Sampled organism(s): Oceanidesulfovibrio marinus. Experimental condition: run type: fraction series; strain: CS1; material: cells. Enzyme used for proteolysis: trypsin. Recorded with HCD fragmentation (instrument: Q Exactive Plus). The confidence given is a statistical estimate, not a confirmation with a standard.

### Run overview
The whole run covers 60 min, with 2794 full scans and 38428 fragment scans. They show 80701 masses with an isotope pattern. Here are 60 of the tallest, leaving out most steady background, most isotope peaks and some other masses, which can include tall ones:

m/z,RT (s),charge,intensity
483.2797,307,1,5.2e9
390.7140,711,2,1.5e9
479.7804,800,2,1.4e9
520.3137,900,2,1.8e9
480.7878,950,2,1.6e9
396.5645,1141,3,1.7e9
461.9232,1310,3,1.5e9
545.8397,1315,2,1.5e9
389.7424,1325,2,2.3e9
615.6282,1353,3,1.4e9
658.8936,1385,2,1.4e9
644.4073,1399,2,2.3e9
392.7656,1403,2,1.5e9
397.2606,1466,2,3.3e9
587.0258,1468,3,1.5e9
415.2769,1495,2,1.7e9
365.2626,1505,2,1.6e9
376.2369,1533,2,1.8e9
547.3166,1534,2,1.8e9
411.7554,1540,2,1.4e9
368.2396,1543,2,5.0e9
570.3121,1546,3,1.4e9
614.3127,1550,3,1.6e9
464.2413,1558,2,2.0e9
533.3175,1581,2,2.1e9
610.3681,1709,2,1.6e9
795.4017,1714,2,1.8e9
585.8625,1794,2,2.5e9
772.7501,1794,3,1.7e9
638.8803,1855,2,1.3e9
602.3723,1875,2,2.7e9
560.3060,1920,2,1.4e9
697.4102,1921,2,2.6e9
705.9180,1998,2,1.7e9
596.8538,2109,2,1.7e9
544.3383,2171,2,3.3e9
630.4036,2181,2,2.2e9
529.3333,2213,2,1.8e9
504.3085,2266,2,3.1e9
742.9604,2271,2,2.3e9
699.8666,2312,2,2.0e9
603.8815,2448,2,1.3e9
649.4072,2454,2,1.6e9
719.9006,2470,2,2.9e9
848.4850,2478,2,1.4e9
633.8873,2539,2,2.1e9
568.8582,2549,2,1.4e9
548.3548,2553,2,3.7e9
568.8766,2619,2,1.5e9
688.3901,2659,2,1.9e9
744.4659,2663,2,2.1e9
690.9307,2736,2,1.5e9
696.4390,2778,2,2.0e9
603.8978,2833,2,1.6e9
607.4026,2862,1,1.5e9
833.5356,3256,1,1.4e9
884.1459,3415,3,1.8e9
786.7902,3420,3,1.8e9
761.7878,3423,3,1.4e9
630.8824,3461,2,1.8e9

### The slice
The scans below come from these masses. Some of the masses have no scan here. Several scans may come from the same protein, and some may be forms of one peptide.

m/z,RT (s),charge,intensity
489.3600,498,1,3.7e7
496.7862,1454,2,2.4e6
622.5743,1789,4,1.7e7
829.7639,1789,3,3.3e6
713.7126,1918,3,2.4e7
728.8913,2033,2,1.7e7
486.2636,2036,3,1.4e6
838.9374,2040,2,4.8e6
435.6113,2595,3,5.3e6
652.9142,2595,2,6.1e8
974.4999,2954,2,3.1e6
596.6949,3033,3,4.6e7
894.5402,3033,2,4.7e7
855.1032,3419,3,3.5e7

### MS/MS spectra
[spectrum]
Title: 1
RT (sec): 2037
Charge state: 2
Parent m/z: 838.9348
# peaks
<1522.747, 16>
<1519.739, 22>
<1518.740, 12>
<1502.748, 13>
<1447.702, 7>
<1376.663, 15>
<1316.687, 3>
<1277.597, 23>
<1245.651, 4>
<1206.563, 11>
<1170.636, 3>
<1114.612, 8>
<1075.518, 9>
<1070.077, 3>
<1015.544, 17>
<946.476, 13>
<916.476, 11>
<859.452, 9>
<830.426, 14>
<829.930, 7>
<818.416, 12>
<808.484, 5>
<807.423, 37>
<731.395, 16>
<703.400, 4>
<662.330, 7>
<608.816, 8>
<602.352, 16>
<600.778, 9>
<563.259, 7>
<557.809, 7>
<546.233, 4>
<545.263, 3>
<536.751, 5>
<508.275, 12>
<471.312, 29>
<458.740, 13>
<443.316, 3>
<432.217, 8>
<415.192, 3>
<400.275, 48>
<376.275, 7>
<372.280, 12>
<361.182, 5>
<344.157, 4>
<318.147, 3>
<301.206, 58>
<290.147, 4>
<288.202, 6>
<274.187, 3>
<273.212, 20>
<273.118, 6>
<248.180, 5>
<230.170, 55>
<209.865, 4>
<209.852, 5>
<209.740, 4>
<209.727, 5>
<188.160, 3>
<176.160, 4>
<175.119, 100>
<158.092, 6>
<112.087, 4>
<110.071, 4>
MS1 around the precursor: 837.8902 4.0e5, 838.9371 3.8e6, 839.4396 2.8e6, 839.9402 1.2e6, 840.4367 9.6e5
Identified fragments: 112.087 imm R-17, 158.092 y1-17, 175.119 y1, 230.170 cleaved tag, 273.118 y2-17, 273.212 a1, 290.147 y2, 301.206 b1, 344.157 y3-17, 361.182 y3, 372.280 a2, 400.275 b2, 415.192 y4-17, 432.217 y4, 443.316 a3, 471.312 b3, 546.233 y5-17, 563.259 y5, 602.352 b4, 662.330 y6, 703.400 a5, 731.395 b5, 818.416 y8, 829.930 precursor-18^2+, 830.426 precursor-17^2+, 859.452 b6, 916.476 b7, 946.476 y9, 1015.544 b8, 1075.518 y10, 1114.612 b9, 1206.563 y11, 1245.651 b10, 1277.597 y12, 1316.687 b11, 1376.663 y13, 1502.748 b13
First choice: [TMT6plex]-AVAMEQGVVMAADR
ID confidence: 0.99
Other possibilities: none found

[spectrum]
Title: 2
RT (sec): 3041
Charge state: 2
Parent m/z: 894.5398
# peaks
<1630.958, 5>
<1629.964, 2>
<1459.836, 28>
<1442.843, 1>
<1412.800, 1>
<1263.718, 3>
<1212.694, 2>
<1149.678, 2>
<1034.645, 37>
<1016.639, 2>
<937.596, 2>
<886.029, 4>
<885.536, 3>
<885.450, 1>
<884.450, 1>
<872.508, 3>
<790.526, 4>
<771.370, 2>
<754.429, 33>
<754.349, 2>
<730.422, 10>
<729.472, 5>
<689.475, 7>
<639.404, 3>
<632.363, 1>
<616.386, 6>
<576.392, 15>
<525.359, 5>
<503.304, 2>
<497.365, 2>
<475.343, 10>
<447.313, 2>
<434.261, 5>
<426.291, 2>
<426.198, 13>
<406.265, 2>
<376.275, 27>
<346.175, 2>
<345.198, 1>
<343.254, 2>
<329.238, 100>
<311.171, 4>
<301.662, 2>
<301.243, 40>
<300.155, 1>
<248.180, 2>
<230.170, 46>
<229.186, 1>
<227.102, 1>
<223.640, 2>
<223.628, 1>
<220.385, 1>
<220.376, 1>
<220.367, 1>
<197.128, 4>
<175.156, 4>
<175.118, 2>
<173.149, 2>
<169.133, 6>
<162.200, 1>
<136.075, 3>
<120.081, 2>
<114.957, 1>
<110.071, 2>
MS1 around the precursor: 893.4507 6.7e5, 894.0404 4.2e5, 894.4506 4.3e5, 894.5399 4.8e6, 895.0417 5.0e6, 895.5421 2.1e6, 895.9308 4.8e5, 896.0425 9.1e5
Identified fragments: 120.081 imm F, 169.133 int PV-28, 197.128 int PV, 230.170 cleaved tag, 301.243 a1, 311.171 int PVN, 329.238 b1, 346.175 int PFT, 376.275 y1, 426.198 int PVND, 426.291 b2, 475.343 y2, 497.365 a3, 525.359 b3, 576.392 y3, 632.363 y9^2+, 639.404 b4, 689.475 y4, 730.422 y11^2+, 754.429 b5, 790.526 y5, 885.536 precursor-18^2+, 886.029 precursor-17^2+, 937.596 y6, 1016.639 y7-18, 1034.645 y7, 1149.678 y8, 1212.694 b9, 1263.718 y9, 1412.800 b11, 1459.836 y11
First choice: [TMT6plex]-VPVNDPFTLTVK[TMT6plex]
ID confidence: 0.99
Other possibilities: none found

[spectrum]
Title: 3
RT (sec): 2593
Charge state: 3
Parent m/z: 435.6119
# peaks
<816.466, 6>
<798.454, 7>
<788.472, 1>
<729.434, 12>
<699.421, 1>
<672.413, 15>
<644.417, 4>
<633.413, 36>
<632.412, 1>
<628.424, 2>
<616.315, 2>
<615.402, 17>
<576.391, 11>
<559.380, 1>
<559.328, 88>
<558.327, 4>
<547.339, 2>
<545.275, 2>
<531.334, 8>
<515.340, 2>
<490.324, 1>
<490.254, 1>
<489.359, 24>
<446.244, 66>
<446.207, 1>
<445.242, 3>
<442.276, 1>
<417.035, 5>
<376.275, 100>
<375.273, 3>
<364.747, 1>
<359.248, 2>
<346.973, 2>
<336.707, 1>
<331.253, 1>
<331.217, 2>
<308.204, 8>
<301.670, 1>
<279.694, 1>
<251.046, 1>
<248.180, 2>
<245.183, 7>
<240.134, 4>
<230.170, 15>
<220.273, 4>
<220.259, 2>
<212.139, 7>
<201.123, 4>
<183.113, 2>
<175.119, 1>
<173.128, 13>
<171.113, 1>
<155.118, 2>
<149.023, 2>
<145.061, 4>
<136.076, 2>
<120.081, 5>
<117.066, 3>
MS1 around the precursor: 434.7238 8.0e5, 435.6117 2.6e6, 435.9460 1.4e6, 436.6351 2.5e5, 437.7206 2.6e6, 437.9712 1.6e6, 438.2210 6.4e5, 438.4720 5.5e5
Identified fragments: 117.066 int GS-28, 145.061 int GS, 171.113 int LG, 173.128 int SL-28, 183.113 int SL-18, 201.123 int SL, 230.170 cleaved tag, 245.183 y2^2+, 279.694 y3-18^2+, 308.204 y4-18^2+, 331.217 b1, 359.248 y1-17, 364.747 y5-18^2+, 376.275 y1, 446.244 b2, 489.359 y2, 531.334 a3, 559.328 b3, 576.391 y3, 615.402 y4-18, 633.413 y4, 644.417 a4, 672.413 b4, 729.434 b5, 788.472 a6, 798.454 b6-18, 816.466 b6
First choice: [TMT6plex]-TDLLGSLK[TMT6plex]
ID confidence: 0.99
Other possibilities: none found

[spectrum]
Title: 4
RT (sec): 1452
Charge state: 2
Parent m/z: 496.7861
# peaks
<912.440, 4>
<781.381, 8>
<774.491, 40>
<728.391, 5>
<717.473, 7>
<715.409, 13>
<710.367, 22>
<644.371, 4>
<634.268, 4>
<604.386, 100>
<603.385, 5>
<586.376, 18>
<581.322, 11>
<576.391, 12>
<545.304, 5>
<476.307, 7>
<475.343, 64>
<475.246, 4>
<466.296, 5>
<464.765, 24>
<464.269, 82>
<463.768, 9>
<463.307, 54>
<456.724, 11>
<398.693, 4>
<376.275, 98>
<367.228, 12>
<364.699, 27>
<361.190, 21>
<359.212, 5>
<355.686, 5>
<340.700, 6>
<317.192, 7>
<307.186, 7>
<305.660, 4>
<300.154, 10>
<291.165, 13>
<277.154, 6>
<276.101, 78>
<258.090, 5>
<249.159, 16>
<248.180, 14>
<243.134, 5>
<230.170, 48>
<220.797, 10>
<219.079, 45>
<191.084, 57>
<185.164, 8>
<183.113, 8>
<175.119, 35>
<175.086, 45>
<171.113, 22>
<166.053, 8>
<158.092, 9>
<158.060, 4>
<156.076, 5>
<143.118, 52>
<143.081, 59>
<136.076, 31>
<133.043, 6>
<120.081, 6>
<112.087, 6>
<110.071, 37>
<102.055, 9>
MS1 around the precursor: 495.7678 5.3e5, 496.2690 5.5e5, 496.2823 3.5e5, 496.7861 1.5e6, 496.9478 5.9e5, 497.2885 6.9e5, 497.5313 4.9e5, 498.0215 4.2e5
Identified fragments: 102.055 imm E, 191.084 a2, 219.079 b2, 230.170 cleaved tag, 258.090 b3-18, 276.101 b3, 300.154 int GIE, 376.275 y1, 475.343 y2, 586.376 y3-18, 604.386 y3, 717.473 y4, 774.491 y5
First choice: SMGIEVK[TMT6plex]
ID confidence: 0.98
Other possibilities: none found

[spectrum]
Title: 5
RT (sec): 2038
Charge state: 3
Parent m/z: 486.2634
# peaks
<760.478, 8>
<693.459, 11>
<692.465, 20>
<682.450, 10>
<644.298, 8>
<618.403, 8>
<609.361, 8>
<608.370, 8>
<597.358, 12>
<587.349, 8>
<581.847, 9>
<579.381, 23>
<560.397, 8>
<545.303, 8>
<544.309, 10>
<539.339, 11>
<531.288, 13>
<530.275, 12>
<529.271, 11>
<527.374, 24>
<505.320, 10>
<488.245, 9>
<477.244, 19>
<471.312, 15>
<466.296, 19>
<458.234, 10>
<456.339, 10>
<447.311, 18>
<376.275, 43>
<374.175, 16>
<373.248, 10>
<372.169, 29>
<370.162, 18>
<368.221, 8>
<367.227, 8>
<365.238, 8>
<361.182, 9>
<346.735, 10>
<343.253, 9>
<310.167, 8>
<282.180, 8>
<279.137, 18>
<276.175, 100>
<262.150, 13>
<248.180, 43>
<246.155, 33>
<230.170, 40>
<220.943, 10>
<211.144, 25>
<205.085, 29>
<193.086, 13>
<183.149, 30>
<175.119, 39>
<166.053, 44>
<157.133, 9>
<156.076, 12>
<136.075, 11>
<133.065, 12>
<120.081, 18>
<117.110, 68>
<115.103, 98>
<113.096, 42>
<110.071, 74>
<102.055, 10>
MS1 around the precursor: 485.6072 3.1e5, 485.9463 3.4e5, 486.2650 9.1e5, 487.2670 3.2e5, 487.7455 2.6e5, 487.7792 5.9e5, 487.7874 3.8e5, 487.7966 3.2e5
Identified fragments: 102.055 imm E, 175.119 y1, 230.170 cleaved tag, 361.182 y3, 531.288 y5, 544.309 b2
First choice: [TMT6plex]-WQPDGLAVEGR
ID confidence: 0.90
Other possibilities: none found

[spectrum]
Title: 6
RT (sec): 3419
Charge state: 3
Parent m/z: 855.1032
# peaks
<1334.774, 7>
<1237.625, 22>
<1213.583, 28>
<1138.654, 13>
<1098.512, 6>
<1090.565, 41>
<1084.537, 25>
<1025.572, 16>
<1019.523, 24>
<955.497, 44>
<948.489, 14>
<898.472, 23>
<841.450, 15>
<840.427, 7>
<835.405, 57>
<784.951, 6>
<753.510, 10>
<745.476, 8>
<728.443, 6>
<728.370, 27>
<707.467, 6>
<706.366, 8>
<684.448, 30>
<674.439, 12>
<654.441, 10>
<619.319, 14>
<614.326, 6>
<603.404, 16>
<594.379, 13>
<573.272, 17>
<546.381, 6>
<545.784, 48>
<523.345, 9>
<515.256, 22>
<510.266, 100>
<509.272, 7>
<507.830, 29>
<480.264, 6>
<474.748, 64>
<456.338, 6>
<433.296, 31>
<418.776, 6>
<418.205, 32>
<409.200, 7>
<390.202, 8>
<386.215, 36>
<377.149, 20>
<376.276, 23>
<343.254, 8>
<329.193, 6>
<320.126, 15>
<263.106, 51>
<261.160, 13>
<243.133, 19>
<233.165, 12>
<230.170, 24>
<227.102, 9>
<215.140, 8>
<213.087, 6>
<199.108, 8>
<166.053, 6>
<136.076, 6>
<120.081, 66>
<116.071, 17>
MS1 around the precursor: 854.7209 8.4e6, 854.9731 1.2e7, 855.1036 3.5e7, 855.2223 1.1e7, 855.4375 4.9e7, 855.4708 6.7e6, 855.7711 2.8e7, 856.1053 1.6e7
Identified fragments: 116.071 y1, 120.081 imm F, 136.076 imm Y, 230.170 cleaved tag, 329.193 y3, 386.215 y4, 390.202 int FLE, 480.264 b2, 515.256 y5, 614.326 y6, 706.366 b4, 728.370 y7, 835.405 b5, 841.450 y8, 898.472 y9, 948.489 b6, 955.497 y10, 1019.523 b7, 1084.537 y11, 1090.565 b8, 1213.583 y12, 1237.625 b9
First choice: [TMT6plex]-YSPEELAAFLEEGGLNVEGGRP
ID confidence: 0.99
Other possibilities: none found
Probably mixed in: [TMT6plex]-TPIIVTM[Oxidation]LTGPQAVDQALFGEDGAAAGLGK[TMT6plex], charge 4, m/z 854.72; its peaks: 376.276 y1, 433.296 y2, 546.381 y3, 603.404 y4, 654.441 b4, 674.439 y5, 745.476 y6, 753.510 b5

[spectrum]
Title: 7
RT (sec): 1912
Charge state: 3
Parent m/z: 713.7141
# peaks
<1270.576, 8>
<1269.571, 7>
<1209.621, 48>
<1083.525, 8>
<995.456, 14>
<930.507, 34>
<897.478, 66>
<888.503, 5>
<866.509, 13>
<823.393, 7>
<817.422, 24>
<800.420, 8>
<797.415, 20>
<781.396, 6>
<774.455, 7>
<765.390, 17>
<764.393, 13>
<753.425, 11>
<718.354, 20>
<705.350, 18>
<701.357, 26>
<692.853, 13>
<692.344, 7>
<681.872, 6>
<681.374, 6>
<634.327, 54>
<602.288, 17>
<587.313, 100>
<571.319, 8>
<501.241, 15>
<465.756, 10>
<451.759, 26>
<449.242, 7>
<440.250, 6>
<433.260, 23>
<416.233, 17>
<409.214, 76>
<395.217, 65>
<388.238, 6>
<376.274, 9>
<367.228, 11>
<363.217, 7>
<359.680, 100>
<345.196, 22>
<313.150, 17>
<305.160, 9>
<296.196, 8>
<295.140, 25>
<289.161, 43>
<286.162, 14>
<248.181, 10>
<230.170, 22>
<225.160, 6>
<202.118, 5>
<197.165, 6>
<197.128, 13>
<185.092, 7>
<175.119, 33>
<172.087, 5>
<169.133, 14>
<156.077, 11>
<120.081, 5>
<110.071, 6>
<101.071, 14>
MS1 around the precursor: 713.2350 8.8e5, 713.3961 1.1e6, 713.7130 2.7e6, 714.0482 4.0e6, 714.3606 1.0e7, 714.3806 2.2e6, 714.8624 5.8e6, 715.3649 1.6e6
Identified fragments: 101.071 imm Q, 110.071 imm H, 120.081 imm F, 169.133 int PV-28, 175.119 y1, 185.092 int PS, 197.128 int PV, 230.170 cleaved tag, 286.162 b3^2+, 289.161 y2, 295.140 int PSQ-18, 296.196 int PVV, 313.150 int PSQ, 359.680 b4^2+, 367.228 b1, 409.214 b5^2+, 449.242 y8^2+, 465.756 b6^2+, 501.241 y4, 571.319 b3, 602.288 y5, 701.357 y6, 718.354 b4, 753.425 b5-64, 800.420 y7, 817.422 b5, 866.509 b6-64, 897.478 y8, 930.507 b6, 1209.621 y11
First choice: [TMT6plex]-HFGM[Oxidation]VIPSQPVVTPDNR
ID confidence: 0.99
Other possibilities: none found

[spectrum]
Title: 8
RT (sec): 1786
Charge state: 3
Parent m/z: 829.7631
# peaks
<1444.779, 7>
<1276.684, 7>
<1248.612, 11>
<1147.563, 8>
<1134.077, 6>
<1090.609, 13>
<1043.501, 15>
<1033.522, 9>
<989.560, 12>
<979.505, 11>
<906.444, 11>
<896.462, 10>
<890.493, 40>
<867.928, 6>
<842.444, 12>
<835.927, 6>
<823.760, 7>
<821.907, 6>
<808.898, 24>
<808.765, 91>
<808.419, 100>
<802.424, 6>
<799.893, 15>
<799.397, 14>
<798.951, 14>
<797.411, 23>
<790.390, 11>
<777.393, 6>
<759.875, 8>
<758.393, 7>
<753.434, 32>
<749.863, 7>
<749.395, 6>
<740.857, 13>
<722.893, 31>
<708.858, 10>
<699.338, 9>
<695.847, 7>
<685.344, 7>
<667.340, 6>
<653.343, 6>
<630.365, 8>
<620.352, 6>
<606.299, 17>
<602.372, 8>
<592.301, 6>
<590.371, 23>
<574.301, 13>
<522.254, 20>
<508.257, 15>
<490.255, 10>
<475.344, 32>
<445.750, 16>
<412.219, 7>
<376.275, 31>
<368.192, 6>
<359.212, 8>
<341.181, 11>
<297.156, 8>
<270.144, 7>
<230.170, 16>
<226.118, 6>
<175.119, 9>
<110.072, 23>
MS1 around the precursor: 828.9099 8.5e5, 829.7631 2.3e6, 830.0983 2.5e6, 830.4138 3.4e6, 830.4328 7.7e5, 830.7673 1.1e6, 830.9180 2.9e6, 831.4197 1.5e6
Identified fragments: 110.072 imm H, 230.170 cleaved tag, 359.212 b1, 376.275 y1, 445.750 y5^2+, 475.344 y2, 522.254 b7^2+, 590.371 y3, 602.372 a4, 606.299 b9^2+, 630.365 b4, 699.338 b10^2+, 722.893 y10^2+, 740.857 b11-18^2+, 749.863 b11^2+, 753.434 y4, 777.393 b5, 790.390 b12-18^2+, 799.397 b12^2+, 799.893 b12^2+ iso1, 823.760 precursor-18^3+, 842.444 b6-64, 867.928 b13^2+, 890.493 y5, 906.444 b6, 979.505 b7-64, 989.560 y6, 1043.501 b7, 1090.609 y7, 1276.684 y8, 1444.779 y10
First choice: [TMT6plex]-EATVM[Oxidation]EHPAWTVHYDVK[TMT6plex]
ID confidence: 0.99
Other possibilities: none found

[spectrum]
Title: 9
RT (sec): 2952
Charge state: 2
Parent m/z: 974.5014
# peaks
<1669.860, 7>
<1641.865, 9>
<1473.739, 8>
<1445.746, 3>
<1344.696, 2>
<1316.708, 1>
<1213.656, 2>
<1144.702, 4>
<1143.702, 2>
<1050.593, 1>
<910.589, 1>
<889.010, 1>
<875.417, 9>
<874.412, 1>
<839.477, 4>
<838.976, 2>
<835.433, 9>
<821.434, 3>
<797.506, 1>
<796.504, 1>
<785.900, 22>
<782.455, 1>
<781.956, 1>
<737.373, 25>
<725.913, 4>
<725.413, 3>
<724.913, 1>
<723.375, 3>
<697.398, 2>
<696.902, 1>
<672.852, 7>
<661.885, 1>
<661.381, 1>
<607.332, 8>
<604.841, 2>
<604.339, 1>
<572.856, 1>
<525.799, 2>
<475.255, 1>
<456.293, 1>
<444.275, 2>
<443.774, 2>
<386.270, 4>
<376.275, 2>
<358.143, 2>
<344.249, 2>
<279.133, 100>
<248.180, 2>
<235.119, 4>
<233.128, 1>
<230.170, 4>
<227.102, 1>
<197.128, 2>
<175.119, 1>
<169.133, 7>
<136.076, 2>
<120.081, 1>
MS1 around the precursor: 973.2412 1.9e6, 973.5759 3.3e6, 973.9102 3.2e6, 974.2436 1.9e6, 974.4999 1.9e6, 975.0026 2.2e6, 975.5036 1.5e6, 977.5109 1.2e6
Identified fragments: 120.081 imm F, 136.076 imm Y, 169.133 int PV-28, 197.128 int PV, 227.102 int EP, 230.170 cleaved tag, 279.133 y2, 358.143 int MEP, 386.270 b1, 475.255 y4, 525.799 b7^2+, 607.332 b8^2+, 672.852 b9^2+, 737.373 b10^2+, 785.900 b11^2+, 835.433 b12^2+, 1050.593 b7, 1213.656 b8, 1316.708 a9, 1344.696 b9, 1445.746 a10, 1473.739 b10, 1641.865 a12, 1669.860 b12
First choice: [TMT6plex]-RPGVYTFYMEPVPY
ID confidence: 0.99
Other possibilities: none found

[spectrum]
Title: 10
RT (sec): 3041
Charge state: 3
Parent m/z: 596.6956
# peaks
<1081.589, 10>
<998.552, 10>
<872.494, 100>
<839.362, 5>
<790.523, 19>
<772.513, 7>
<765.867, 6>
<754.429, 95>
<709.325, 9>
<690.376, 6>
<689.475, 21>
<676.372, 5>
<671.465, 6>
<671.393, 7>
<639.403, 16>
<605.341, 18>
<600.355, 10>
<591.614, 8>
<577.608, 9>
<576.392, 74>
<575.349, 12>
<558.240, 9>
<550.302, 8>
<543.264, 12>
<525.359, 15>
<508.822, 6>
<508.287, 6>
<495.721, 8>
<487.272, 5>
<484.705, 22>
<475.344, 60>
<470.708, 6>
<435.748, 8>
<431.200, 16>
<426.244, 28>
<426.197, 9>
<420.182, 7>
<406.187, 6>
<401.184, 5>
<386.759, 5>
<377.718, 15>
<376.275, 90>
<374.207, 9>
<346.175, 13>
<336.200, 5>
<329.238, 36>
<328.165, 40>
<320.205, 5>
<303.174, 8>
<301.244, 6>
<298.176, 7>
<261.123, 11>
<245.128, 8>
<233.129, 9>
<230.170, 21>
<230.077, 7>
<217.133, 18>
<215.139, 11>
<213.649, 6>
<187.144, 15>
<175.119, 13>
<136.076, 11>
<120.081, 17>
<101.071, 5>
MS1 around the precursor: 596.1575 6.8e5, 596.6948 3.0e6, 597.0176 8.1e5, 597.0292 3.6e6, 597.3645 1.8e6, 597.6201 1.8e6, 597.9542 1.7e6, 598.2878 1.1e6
Same neutral mass as scan 2, at another charge and at about the same time. The peaks in common include scan 2's b3, b4, b5, y1, y2, y3, y4 and y5.
Identified fragments: 120.081 imm F, 187.144 int TL-28, 215.139 int TL, 217.133 int PF-28, 230.077 int ND, 230.170 cleaved tag, 245.128 int PF, 301.244 a1, 328.165 int PFT-18, 329.238 b1, 346.175 int PFT, 376.275 y1, 386.759 y5-18^2+, 426.197 int PVND, 475.344 y2, 508.822 y7-18^2+, 525.359 b3, 576.392 y3, 639.403 b4, 671.465 y4-18, 689.475 y4, 754.429 b5, 772.513 y5-18, 790.523 y5, 998.552 b7, 1081.589 b8-18
First choice: [TMT6plex]-VPVNDPFTLTVK[TMT6plex]
ID confidence: 0.99
Other possibilities: none found

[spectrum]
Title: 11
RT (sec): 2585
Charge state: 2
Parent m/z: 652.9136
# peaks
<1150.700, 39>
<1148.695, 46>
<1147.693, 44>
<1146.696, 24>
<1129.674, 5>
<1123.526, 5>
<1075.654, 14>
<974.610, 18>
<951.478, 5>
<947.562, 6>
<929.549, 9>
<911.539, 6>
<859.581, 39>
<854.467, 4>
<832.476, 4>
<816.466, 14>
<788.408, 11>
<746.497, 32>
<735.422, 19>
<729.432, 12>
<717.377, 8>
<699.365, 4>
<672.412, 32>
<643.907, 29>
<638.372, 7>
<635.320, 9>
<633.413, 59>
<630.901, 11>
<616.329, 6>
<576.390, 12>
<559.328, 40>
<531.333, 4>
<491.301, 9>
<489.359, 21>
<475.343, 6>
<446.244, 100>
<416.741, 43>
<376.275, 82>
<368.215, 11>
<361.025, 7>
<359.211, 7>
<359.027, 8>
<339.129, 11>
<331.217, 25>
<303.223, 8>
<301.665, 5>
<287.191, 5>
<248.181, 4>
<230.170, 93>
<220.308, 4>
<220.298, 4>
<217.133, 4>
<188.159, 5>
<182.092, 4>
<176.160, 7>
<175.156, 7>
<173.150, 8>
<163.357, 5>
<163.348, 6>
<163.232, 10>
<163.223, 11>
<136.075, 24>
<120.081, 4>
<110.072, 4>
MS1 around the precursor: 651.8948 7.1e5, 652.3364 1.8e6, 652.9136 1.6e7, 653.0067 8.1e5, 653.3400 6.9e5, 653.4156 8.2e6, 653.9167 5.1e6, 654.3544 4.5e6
Same neutral mass as scan 3, in a different charge state and at about the same time. Shared peaks include scan 3's b3, b4, b5, b6, y1, y2, y3 and y4.
Identified fragments: 230.170 cleaved tag, 303.223 a1, 331.217 b1, 376.275 y1, 446.244 b2, 489.359 y2, 531.333 a3, 559.328 b3, 576.390 y3, 633.413 y4, 643.907 precursor-18^2+, 672.412 b4, 729.432 b5, 746.497 y5, 816.466 b6, 859.581 y6, 911.539 b7-18, 929.549 b7, 974.610 y7
First choice: [TMT6plex]-TDLLGSLK[TMT6plex]
ID confidence: 0.99
Other possibilities: none found

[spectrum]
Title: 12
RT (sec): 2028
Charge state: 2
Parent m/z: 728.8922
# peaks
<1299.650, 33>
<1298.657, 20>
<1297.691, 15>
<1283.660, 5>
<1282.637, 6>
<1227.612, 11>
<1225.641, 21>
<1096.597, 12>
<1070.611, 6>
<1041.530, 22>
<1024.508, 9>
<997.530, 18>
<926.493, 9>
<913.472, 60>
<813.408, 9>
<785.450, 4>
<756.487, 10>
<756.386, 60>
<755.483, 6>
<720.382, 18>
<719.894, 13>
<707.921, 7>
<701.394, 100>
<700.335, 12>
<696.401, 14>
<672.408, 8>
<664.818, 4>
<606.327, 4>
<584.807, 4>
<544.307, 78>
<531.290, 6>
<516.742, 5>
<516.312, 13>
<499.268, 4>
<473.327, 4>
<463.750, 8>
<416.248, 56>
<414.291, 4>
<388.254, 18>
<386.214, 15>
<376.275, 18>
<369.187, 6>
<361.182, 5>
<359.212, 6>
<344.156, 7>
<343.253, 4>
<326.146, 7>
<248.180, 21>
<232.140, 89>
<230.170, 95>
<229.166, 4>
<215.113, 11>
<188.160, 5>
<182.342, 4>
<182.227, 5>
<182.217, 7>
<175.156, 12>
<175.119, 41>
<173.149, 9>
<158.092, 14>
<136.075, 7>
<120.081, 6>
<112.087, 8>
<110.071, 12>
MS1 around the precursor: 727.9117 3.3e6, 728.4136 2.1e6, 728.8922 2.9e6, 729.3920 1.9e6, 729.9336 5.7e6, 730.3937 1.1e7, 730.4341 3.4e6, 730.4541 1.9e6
Same neutral mass as scan 5, in a different charge state and at about the same time. The peaks in common include scan 5's b2, y1, y3 and y5.
Identified fragments: 112.087 imm R-17, 158.092 y1-17, 175.119 y1, 215.113 y2-17, 230.170 cleaved tag, 232.140 y2, 344.156 y3-17, 361.182 y3, 388.254 a1, 416.248 b1, 516.312 a2, 531.290 y5, 544.307 b2, 701.394 y7, 720.382 precursor-17^2+, 756.386 b4, 813.408 b5, 913.472 y9, 926.493 b6, 997.530 b7, 1024.508 y10-17, 1041.530 y10, 1096.597 b8, 1225.641 b9
First choice: [TMT6plex]-WQPDGLAVEGR
ID confidence: 0.99
Other possibilities: none found

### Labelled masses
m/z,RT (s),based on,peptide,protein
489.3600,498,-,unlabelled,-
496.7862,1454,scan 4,SMGIEVK[TMT6plex],rplK
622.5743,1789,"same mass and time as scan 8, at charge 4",[TMT6plex]-EATVM[Oxidation]EHPAWTVHYDVK[TMT6plex],DUF4198 domain-containing protein (A0A6P1ZI31)
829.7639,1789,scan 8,[TMT6plex]-EATVM[Oxidation]EHPAWTVHYDVK[TMT6plex],DUF4198 domain-containing protein (A0A6P1ZI31)
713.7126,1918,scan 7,[TMT6plex]-HFGM[Oxidation]VIPSQPVVTPDNR,DUF4198 domain-containing protein (A0A6P1ZI31)
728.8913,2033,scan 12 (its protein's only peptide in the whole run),[TMT6plex]-WQPDGLAVEGR,DUF3179 domain-containing protein (A0ABX6ND27) (rests on one peptide)
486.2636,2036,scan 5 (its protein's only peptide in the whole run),[TMT6plex]-WQPDGLAVEGR,DUF3179 domain-containing protein (A0ABX6ND27) (rests on one peptide)
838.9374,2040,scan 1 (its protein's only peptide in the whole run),[TMT6plex]-AVAMEQGVVMAADR,pgsA (rests on one peptide)
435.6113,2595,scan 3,[TMT6plex]-TDLLGSLK[TMT6plex],DUF4198 domain-containing protein (A0A6P1ZI31)
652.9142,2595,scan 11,[TMT6plex]-TDLLGSLK[TMT6plex],DUF4198 domain-containing protein (A0A6P1ZI31)
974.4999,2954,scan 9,[TMT6plex]-RPGVYTFYMEPVPY,DUF4198 domain-containing protein (A0A6P1ZI31)
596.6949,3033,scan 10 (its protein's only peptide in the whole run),[TMT6plex]-VPVNDPFTLTVK[TMT6plex],PilZ domain-containing protein (A0A6P1ZQ80) (rests on one peptide)
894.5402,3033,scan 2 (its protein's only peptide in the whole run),[TMT6plex]-VPVNDPFTLTVK[TMT6plex],PilZ domain-containing protein (A0A6P1ZQ80) (rests on one peptide)
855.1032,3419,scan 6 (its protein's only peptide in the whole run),[TMT6plex]-YSPEELAAFLEEGGLNVEGGRP,SH3 domain-containing protein (A0ABX6NFG7) (rests on one peptide)

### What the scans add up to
- Scans 3, 7, 8, 9 and 11: 4 peptides of DUF4198 domain-containing protein (DQK91_11590, A0A6P1ZI31). These scans cover residues 23-39 and 73-111 of its 255 residues.